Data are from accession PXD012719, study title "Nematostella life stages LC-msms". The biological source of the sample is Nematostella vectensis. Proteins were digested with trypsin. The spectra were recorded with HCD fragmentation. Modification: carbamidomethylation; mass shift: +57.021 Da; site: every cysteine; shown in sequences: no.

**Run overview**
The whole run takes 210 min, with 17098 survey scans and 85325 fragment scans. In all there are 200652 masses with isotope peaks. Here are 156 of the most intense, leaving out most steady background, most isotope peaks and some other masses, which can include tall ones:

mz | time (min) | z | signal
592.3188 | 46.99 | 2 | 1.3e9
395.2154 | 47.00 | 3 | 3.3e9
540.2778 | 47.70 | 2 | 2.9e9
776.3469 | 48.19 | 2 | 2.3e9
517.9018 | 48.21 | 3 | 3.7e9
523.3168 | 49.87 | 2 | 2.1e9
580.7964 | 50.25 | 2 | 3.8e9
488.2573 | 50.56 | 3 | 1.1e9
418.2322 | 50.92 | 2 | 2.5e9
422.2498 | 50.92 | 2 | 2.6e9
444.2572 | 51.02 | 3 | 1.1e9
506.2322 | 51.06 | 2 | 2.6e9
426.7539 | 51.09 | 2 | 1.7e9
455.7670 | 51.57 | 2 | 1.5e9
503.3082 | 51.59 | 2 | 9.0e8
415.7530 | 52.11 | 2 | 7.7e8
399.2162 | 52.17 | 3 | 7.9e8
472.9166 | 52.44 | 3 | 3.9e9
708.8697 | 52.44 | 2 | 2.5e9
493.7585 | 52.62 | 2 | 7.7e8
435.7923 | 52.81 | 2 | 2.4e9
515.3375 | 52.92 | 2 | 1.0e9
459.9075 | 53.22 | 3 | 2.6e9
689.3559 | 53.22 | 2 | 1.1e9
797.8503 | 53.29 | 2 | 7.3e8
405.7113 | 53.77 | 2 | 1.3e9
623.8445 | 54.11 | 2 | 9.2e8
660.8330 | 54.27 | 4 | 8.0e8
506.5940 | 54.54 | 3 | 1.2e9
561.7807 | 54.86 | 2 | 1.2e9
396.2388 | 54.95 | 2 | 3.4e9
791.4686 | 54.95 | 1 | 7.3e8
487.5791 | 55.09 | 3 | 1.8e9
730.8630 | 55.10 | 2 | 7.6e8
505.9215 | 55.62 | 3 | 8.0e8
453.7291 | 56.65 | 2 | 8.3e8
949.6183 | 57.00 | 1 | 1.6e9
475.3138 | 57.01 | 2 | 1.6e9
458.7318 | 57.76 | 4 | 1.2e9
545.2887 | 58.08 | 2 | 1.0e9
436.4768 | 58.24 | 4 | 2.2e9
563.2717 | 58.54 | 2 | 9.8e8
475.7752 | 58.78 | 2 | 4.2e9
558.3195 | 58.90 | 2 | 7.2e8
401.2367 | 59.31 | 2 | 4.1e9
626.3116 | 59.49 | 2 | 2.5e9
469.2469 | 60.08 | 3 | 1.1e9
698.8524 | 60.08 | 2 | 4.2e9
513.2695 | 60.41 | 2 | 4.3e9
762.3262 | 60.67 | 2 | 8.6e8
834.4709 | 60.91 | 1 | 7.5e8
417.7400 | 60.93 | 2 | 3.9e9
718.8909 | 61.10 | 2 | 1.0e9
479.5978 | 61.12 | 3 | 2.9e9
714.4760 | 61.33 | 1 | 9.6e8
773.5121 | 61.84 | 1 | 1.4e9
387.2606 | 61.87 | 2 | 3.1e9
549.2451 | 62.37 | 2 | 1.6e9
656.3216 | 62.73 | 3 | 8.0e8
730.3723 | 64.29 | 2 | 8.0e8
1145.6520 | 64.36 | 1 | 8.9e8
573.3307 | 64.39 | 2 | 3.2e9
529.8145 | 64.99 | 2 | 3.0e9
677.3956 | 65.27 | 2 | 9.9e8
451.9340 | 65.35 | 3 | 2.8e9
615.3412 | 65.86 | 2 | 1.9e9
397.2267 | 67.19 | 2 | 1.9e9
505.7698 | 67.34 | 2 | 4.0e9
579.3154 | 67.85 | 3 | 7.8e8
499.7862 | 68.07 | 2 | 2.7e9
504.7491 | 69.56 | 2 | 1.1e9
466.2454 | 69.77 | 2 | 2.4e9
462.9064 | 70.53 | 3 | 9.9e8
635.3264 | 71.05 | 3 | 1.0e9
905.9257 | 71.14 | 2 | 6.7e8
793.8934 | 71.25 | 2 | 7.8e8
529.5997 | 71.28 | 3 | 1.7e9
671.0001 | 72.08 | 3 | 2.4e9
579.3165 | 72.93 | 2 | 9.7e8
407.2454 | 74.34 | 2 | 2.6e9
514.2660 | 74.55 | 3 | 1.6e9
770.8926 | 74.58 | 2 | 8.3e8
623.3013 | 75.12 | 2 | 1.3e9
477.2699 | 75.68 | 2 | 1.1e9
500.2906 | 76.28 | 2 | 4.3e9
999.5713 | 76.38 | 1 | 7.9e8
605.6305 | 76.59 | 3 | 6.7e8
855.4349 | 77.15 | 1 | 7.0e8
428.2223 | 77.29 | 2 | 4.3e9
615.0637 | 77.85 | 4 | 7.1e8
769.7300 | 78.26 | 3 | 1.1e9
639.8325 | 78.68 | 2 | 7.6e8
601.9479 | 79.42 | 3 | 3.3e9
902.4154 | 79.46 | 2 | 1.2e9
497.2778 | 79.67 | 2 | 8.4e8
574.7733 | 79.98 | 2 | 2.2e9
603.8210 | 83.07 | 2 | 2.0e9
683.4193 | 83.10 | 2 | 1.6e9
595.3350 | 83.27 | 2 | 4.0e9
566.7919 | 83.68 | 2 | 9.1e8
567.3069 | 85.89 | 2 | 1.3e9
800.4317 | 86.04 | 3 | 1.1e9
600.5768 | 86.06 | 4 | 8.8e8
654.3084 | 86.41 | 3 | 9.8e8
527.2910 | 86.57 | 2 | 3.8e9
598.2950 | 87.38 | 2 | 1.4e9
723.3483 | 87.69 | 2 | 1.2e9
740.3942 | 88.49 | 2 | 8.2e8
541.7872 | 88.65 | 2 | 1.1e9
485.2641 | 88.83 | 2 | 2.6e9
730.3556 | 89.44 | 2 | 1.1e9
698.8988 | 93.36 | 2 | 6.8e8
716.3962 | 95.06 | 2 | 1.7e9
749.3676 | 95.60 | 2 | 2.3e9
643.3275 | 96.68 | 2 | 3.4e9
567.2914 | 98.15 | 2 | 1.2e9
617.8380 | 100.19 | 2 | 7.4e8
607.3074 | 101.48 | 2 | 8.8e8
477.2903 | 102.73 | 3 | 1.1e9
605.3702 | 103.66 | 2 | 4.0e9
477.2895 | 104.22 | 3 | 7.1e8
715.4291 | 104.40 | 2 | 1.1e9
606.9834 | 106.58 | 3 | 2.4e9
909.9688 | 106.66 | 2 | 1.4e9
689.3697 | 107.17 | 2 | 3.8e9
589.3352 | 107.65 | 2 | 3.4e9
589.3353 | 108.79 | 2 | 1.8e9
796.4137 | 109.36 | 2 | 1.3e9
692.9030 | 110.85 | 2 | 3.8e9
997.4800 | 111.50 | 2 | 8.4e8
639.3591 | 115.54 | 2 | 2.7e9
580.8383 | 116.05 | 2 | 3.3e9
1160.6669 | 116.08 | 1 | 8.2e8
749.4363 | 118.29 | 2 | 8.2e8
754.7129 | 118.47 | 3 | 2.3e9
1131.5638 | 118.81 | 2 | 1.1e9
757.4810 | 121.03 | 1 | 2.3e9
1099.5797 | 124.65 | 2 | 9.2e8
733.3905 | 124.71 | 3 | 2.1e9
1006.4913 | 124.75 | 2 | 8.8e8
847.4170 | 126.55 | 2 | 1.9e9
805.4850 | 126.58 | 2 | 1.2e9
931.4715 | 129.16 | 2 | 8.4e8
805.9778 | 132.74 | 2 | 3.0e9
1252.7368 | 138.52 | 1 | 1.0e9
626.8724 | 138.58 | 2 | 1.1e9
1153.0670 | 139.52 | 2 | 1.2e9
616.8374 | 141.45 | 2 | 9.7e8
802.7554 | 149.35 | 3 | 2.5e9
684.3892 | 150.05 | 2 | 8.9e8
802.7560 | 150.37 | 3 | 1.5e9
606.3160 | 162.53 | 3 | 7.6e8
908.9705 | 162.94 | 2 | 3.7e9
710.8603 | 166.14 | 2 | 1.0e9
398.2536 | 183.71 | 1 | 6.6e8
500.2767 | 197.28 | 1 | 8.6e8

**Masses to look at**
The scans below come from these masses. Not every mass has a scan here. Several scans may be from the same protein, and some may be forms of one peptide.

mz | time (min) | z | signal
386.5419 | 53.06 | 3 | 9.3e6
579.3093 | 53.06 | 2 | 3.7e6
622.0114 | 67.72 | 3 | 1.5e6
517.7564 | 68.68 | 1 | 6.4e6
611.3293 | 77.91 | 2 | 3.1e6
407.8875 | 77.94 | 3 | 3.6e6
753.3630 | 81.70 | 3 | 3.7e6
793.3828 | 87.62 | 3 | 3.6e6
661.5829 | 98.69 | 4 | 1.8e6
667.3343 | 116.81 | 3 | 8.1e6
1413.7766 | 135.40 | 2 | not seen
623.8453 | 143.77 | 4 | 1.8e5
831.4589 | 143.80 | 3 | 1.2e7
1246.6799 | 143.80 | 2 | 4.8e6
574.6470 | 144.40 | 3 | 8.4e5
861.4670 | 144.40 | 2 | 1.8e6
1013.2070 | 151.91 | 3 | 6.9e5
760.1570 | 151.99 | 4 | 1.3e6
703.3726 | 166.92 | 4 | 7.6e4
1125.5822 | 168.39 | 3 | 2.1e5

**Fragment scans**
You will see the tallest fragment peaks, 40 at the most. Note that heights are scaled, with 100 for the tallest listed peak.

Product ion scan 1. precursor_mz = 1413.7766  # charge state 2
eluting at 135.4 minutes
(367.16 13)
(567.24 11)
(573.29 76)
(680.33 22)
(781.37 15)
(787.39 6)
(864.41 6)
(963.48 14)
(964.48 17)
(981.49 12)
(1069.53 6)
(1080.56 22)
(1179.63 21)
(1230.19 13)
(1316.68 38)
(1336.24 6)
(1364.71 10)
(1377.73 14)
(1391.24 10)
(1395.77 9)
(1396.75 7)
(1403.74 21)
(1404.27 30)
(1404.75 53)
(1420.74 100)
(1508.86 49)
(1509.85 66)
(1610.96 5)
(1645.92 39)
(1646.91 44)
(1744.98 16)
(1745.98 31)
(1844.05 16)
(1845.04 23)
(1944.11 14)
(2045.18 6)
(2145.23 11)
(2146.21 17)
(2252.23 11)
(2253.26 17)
Ions assigned:
- b4, 367.16
- b6, 567.24
- y4, 573.29
- b7, 680.33
- b8, 781.37
- y6, 787.39
- b9-H2O, 864.41
- b10-H2O, 963.48
- b10-H2O isotope, 964.48
- b10, 981.49
- y9-NH3, 1069.53
- b11, 1080.56
- b12, 1179.63
- b13, 1316.68
- prec-NH3 2+, 1404.27
- y13, 1508.86
- y13 isotope, 1509.85
- y14, 1645.92
- y14 isotope, 1646.91
- y15, 1744.98
- y15 isotope, 1745.98
- y16, 1844.05
- y19, 2145.23
- b22, 2252.23
Possible peptides:
#1 PGPDEAITTVVVHPIVLLSVVDHFNR picked at isotope +2 - 90%
Source protein: 26S proteasome non-ATPase regulatory subunit 7 (NEMVEDRAFT_v1g161920, A7RRK5)

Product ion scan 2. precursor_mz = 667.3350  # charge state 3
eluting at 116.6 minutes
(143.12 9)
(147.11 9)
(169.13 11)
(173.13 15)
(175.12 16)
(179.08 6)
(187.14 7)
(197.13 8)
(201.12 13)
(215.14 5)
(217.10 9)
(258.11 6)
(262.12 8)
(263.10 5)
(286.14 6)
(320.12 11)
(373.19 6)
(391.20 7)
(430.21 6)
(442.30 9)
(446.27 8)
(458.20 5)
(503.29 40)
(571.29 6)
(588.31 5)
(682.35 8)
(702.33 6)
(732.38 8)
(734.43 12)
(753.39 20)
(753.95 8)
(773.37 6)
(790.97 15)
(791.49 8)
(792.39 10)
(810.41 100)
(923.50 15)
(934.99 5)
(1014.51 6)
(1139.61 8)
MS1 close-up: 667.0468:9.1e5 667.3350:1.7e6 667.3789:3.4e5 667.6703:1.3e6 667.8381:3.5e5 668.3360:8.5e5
Ions assigned:
- internal-SL-CO, 173.13
- y1, 175.12
- internal-TL-CO, 187.14
- internal-TL-H2O, 197.13
- internal-SL, 201.12
- internal-TL, 215.14
- internal-AAD, 258.11
- b2, 262.12
- y4, 446.27
- b5-NH3, 458.20
- y5, 503.29
- b6-NH3, 571.29
- b6, 588.31
- b7-NH3, 702.33
- y7, 753.39
- b8-NH3, 773.37
- y8, 810.41
- y9, 923.50
Possible peptides:
#1 FNGGVLMAADTLGSYGSLAR - 90%
Source protein: Proteasome subunit beta (NEMVEDRAFT_v1g167347, A7S7D6)

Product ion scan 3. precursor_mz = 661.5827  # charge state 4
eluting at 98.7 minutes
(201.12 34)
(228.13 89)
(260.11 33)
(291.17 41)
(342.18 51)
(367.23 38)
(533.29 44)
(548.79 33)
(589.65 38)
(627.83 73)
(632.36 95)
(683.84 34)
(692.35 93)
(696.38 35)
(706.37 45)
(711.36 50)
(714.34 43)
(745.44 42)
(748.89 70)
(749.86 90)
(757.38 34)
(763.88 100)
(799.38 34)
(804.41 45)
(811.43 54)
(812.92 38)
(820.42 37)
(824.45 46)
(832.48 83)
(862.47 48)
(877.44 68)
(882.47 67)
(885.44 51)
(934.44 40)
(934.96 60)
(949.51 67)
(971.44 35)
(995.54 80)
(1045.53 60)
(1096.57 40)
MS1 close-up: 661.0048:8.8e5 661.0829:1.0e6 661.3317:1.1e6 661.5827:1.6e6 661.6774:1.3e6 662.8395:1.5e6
Ions assigned:
- a2, 201.12
- y13 2+, 714.34
- y14 2+, 749.86
- y15 2+, 799.38
- b7, 811.43
- b8, 882.47
- y9, 971.44
- b9, 1045.53
Possible peptides:
#1 DLRLPTDAYVAVEEVHDDGTPTTK picked at isotope +1 - 90%
Source protein: 26S proteasome non-ATPase regulatory subunit 7 (NEMVEDRAFT_v1g161920, A7RRK5)

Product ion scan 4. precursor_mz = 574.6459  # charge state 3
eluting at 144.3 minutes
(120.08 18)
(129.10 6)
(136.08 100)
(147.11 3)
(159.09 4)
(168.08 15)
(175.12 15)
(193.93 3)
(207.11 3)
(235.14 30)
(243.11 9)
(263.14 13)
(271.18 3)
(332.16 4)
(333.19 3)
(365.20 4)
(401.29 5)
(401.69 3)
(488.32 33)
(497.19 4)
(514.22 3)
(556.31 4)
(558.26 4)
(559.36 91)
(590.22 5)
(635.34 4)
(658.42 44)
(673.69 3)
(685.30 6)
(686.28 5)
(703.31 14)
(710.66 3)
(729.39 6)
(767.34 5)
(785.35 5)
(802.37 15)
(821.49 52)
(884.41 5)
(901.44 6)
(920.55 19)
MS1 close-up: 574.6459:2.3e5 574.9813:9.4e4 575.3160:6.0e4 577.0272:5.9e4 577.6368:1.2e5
Ions assigned:
- immonium Y, 136.08
- y1, 175.12
- internal-VY-CO, 235.14
- internal-VY, 263.14
- y2-NH3, 271.18
- y3, 401.29
- y4, 488.32
- y5, 559.36
- b5, 590.22
- y6, 658.42
- b6-H2O, 685.30
- b6-NH3, 686.28
- b6, 703.31
- b7-NH3, 785.35
- b7, 802.37
- y7, 821.49
- b8-NH3, 884.41
- b8, 901.44
- y8, 920.55
Possible peptides:
#1 TNDQMLVVYVASLIR - 99%
Source protein: 26S proteasome non-ATPase regulatory subunit 7 (NEMVEDRAFT_v1g161920, A7RRK5)

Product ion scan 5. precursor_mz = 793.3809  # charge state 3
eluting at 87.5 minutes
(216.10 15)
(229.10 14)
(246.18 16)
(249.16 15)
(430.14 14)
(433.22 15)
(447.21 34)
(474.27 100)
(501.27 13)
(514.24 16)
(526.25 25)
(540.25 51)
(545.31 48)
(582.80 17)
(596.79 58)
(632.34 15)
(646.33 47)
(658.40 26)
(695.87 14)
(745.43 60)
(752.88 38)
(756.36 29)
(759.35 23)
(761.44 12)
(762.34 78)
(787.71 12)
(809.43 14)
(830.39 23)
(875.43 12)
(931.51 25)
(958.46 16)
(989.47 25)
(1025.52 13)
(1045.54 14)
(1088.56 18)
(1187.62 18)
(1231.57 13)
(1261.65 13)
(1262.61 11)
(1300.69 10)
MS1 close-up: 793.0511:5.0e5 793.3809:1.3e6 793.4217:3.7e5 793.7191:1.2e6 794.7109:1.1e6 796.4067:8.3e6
Ions assigned:
- y2, 246.18
- y4, 474.27
- b5, 501.27
- b10-H2O 2+, 514.24
- y5, 545.31
- y6, 658.40
- y7, 745.43
- b7, 759.35
- b8, 830.39
- y8, 931.51
- b9, 958.46
- y9, 1045.54
Possible peptides:
#1 DGTKVEEAQSADTNWSIAPMVK picked at isotope +1 - 70%
#2 DGTKVEEAQSADTN[Deamidated]WSIAPMVK - 30%
Source protein: Proteasome subunit beta (NEMVEDRAFT_v1g167347, A7S7D6)

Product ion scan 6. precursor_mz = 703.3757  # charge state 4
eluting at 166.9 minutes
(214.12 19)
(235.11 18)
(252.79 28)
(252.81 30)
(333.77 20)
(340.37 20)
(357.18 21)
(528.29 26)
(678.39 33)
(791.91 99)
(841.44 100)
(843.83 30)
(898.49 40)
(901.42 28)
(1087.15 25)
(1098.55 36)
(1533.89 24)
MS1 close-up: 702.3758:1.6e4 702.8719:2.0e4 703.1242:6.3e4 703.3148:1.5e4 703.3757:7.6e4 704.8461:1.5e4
Ions assigned:
- a2, 235.11
- y6, 678.39
- y15 2+, 791.91
- y16 2+, 841.44
- b7, 901.42
- y10, 1098.55
Possible peptides:
#1 FDPLWNQIIVGGIEKGESFLGFVDK picked at isotope +2 - 60%
Source protein: Proteasome subunit beta (NEMVEDRAFT_v1g167347, A7S7D6), if the peptide is right

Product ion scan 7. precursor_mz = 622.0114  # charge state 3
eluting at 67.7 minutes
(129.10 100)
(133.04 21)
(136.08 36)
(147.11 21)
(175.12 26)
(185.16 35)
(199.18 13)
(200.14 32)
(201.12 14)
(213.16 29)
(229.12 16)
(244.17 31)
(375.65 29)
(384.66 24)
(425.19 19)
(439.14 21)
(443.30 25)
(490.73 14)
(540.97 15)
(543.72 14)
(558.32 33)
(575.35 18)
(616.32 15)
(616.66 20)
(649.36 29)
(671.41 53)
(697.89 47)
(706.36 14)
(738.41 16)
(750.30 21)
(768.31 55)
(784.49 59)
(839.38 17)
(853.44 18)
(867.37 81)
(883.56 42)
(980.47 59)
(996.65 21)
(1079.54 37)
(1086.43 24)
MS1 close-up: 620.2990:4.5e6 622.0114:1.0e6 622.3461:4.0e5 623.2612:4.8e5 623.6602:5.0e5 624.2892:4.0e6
Ions assigned:
- y1-H2O, 129.10
- immonium C(cam), 133.04
- immonium Y, 136.08
- y1, 147.11
- internal-VL-CO, 185.16
- internal-AK, 200.14
- internal-ID-CO, 201.12
- internal-VL, 213.16
- internal-ID, 229.12
- y2, 244.17
- b6-H2O 2+, 375.65
- b6 2+, 384.66
- b7-H2O 2+, 425.19
- y4, 443.30
- b8 2+, 490.73
- y5, 558.32
- y6, 671.41
- b6-H2O, 750.30
- b6, 768.31
- y7, 784.49
- a7, 839.38
- b7, 867.37
- y8, 883.56
- b8, 980.47
- y9, 996.65
- b9, 1079.54
Possible peptides:
#1 RYCSNSVLVIIDAKPK picked at isotope +1 - 99%
Source protein: 26S proteasome non-ATPase regulatory subunit 7 (NEMVEDRAFT_v1g161920, A7RRK5)

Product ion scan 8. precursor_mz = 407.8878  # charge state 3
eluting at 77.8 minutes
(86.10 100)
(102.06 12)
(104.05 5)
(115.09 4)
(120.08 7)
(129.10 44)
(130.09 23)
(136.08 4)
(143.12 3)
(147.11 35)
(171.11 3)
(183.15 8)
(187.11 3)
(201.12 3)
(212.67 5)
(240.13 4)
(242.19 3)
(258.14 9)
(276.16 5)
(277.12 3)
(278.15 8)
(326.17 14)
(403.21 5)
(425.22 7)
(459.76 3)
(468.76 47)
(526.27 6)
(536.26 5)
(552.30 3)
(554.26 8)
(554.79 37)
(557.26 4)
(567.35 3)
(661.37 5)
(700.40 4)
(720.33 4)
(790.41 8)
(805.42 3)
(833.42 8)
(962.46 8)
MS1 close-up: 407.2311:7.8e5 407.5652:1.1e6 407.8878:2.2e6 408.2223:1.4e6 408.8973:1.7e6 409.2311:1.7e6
Ions assigned:
- immonium L/I, 86.10
- immonium E, 102.06
- y1-H2O, 129.10
- y1-NH3, 130.09
- immonium Y, 136.08
- a2, 143.12
- y1, 147.11
- b2, 171.11
- a3, 258.14
- y2, 276.16
- y6-H2O 2+, 403.21
- y7-H2O 2+, 459.76
- y7 2+, 468.76
- y8 2+, 526.27
- y4, 552.30
- y9 2+, 554.79
- y6-H2O, 805.42
- b7, 833.42
Possible peptides:
#1 LGDIRDYLEK - 99%
Source protein: 26S proteasome non-ATPase regulatory subunit 7 (NEMVEDRAFT_v1g161920, A7RRK5)

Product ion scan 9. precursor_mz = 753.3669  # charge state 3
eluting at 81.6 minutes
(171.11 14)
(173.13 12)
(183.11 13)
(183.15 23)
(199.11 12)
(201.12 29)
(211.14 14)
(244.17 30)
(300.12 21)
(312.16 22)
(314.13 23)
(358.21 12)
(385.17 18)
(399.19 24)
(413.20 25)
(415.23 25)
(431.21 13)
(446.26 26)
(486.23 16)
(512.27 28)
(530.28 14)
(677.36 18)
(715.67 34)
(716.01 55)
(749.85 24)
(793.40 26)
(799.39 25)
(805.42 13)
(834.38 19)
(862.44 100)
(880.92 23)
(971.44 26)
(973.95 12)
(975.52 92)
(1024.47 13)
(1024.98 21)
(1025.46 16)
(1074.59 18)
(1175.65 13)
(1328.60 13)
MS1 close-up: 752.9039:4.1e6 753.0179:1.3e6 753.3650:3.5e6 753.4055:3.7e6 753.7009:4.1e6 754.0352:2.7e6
Ions assigned:
- a2, 183.15
- b2, 211.14
- internal-PTD, 314.13
- internal-PTDA, 385.17
- y4, 446.26
- y9 2+, 486.23
- y5-NH3, 530.28
- y20 3+, 715.67
- y20 3+ isotope, 716.01
- y14 2+, 749.85
- y15 2+, 799.39
- y8, 834.38
- y16 2+, 880.92
- y9, 971.44
- y18 2+, 973.95
- y19 2+, 1024.47
- y19 2+ isotope, 1024.98
- y12, 1328.60
Possible peptides:
#1 LPTDAYVAVEEVHDDGTPTTK - 90%
Source protein: 26S proteasome non-ATPase regulatory subunit 7 (NEMVEDRAFT_v1g161920, A7RRK5)
Probably mixed in: LSETVLGQYVGNPK (2+, m/z 752.90): b2 201.12, y2 244.17, y3 358.21, y4 415.23, b4 431.21, y6 677.36, y7 805.42, y8 862.44, y9 975.52, y10 1074.59, y11 1175.65

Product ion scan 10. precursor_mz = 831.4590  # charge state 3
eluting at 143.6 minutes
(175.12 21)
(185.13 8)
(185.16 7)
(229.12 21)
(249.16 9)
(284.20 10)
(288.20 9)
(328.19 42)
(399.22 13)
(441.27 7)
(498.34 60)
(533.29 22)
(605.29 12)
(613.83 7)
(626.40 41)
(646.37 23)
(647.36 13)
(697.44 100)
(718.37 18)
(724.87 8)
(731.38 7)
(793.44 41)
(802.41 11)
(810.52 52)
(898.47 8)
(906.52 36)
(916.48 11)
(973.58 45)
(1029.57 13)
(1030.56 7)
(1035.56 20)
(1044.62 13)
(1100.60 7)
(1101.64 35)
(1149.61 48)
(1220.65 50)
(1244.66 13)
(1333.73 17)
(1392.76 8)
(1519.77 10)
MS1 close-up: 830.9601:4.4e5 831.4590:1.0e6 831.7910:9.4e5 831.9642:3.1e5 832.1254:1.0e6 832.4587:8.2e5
Ions assigned:
- y1, 175.12
- internal-IA, 185.13
- b3, 284.20
- y2, 288.20
- y4, 498.34
- y5, 626.40
- y6, 697.44
- b7, 718.37
- y7, 810.52
- b9-H2O, 898.47
- b9, 916.48
- y8, 973.58
- b10, 1029.57
- y9, 1044.62
- b11, 1100.60
- y10, 1101.64
- b13, 1244.66
- y13, 1392.76
- b16, 1519.77
Possible peptides:
#1 IGIAYEAPTLASGFGAYLAQPLLR - 99%
Source protein: Proteasome subunit beta (NEMVEDRAFT_v1g167347, A7S7D6)

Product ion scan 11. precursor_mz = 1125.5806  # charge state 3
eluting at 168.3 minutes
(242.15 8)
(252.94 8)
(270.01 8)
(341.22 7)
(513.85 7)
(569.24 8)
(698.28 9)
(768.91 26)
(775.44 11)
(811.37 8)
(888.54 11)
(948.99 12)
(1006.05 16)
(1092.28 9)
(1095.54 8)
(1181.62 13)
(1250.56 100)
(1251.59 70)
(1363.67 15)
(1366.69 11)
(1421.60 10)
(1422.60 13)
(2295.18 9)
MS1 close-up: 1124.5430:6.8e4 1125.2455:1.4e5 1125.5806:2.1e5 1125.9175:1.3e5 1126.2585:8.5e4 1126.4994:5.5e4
Ions assigned:
- internal-LQ, 242.15
- internal-NLL, 341.22
- y4, 569.24
- y5, 698.28
- b13 2+, 768.91
- b7, 775.44
- y6, 811.37
- b8, 888.54
- b16 2+, 948.99
- y10, 1250.56
- y11, 1363.67
Possible peptides:
#1 LPVNHTIIYELQDVFNLLPNLDIEDFCK picked at isotope +2 - 90%
Source protein: 26S proteasome non-ATPase regulatory subunit 7 (NEMVEDRAFT_v1g161920, A7RRK5)

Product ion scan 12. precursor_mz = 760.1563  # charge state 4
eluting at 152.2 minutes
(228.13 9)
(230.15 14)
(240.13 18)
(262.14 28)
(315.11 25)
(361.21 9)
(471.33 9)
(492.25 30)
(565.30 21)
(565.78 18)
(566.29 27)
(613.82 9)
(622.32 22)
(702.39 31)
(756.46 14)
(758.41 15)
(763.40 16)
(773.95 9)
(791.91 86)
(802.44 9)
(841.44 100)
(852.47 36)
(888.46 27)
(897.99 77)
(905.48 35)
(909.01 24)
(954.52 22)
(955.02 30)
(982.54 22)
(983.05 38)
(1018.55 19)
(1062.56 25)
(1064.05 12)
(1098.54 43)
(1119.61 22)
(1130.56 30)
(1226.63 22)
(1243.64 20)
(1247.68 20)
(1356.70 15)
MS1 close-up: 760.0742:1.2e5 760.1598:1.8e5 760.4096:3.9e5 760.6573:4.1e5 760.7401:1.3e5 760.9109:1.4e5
Ions assigned:
- internal-GGI, 228.13
- b2, 230.15
- y2, 262.14
- y3, 361.21
- b4, 492.25
- y5, 565.30
- b9 2+, 565.78
- y11 2+, 613.82
- b10 2+, 622.32
- b6, 702.39
- y14 2+, 763.40
- y15 2+, 791.91
- y16 2+, 841.44
- b7, 888.46
- y17 2+, 897.99
- y18 2+, 954.52
- y18 2+ isotope, 955.02
- y19 2+, 1018.55
- y10, 1098.54
- b9, 1130.56
- y11, 1226.63
- b10, 1243.64
Possible peptides:
#1 TKFDPLWNQIIVGGIEKGESFLGFVDK - 99%
Source protein: Proteasome subunit beta (NEMVEDRAFT_v1g167347, A7S7D6)

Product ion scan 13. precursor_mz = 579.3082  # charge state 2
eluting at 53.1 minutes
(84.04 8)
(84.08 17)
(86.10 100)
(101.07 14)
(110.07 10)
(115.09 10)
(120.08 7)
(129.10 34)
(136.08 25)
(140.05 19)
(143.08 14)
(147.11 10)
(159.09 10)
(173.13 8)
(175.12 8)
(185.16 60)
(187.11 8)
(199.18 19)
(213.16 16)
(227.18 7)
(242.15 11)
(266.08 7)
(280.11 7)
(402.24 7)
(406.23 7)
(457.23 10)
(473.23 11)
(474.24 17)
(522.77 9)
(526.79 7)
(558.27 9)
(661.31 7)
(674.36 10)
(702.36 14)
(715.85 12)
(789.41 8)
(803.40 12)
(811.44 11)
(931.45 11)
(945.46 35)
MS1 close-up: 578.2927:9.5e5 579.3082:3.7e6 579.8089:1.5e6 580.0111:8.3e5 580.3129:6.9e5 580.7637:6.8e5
Ions assigned:
- immonium K-NH3, 84.08
- immonium L/I, 86.10
- immonium H, 110.07
- y1-H2O, 129.10
- immonium Y, 136.08
- y1, 147.11
- immonium W, 159.09
- a2, 185.16
- b2, 213.16
- y4, 402.24
- y8 2+, 473.23
- y9 2+, 522.77
- y6, 702.36
- y8, 945.46
Possible peptides:
#1 IVGWYHTGPK - 99%
Source protein: 26S proteasome non-ATPase regulatory subunit 7 (NEMVEDRAFT_v1g161920, A7RRK5)

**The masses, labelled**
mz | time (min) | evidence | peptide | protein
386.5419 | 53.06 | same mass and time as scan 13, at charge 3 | IVGWYHTGPK | 26S proteasome non-ATPase regulatory subunit 7 (A7RRK5)
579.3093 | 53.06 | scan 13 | IVGWYHTGPK | 26S proteasome non-ATPase regulatory subunit 7 (A7RRK5)
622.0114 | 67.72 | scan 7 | RYCSNSVLVIIDAKPK picked at isotope +1 | 26S proteasome non-ATPase regulatory subunit 7 (A7RRK5)
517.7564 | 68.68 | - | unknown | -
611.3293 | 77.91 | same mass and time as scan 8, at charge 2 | LGDIRDYLEK | 26S proteasome non-ATPase regulatory subunit 7 (A7RRK5)
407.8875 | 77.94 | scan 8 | LGDIRDYLEK | 26S proteasome non-ATPase regulatory subunit 7 (A7RRK5)
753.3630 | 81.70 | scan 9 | LPTDAYVAVEEVHDDGTPTTK | 26S proteasome non-ATPase regulatory subunit 7 (A7RRK5)
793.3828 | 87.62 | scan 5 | DGTKVEEAQSADTNWSIAPMVK picked at isotope +1 (uncertain) | Proteasome subunit beta (A7S7D6)
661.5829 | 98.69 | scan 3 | DLRLPTDAYVAVEEVHDDGTPTTK picked at isotope +1 | 26S proteasome non-ATPase regulatory subunit 7 (A7RRK5)
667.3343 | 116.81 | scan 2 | FNGGVLMAADTLGSYGSLAR | Proteasome subunit beta (A7S7D6)
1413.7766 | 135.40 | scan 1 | PGPDEAITTVVVHPIVLLSVVDHFNR picked at isotope +2 | 26S proteasome non-ATPase regulatory subunit 7 (A7RRK5)
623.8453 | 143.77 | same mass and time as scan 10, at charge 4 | IGIAYEAPTLASGFGAYLAQPLLR | Proteasome subunit beta (A7S7D6)
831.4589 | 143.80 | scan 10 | IGIAYEAPTLASGFGAYLAQPLLR | Proteasome subunit beta (A7S7D6)
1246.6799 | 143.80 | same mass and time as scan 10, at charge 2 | IGIAYEAPTLASGFGAYLAQPLLR | Proteasome subunit beta (A7S7D6)
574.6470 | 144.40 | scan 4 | TNDQMLVVYVASLIR | 26S proteasome non-ATPase regulatory subunit 7 (A7RRK5)
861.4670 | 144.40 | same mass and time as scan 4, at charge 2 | TNDQMLVVYVASLIR | 26S proteasome non-ATPase regulatory subunit 7 (A7RRK5)
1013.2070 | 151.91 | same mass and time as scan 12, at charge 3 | TKFDPLWNQIIVGGIEKGESFLGFVDK | Proteasome subunit beta (A7S7D6)
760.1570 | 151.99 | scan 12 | TKFDPLWNQIIVGGIEKGESFLGFVDK | Proteasome subunit beta (A7S7D6)
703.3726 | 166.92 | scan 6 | FDPLWNQIIVGGIEKGESFLGFVDK picked at isotope +2 (uncertain) | Proteasome subunit beta (A7S7D6), if the peptide is right
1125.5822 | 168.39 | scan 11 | LPVNHTIIYELQDVFNLLPNLDIEDFCK picked at isotope +2 | 26S proteasome non-ATPase regulatory subunit 7 (A7RRK5)

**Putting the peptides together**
- Scans 1, 3, 4, 7, 8, 9, 11 and 13: 8 peptides of 26S proteasome non-ATPase regulatory subunit 7 (NEMVEDRAFT_v1g161920, A7RRK5). These scans cover residues 2-27, 93-102, 116-155, 207-216, 222-249 and 255-269 of its 335 residues.
- Scans 2, 5, 10 and 12: 4 peptides of Proteasome subunit beta (NEMVEDRAFT_v1g167347, A7S7D6). These scans cover residues 59-78, 144-194 and 238-259 of its 262 residues. Scan 6 may belong here too.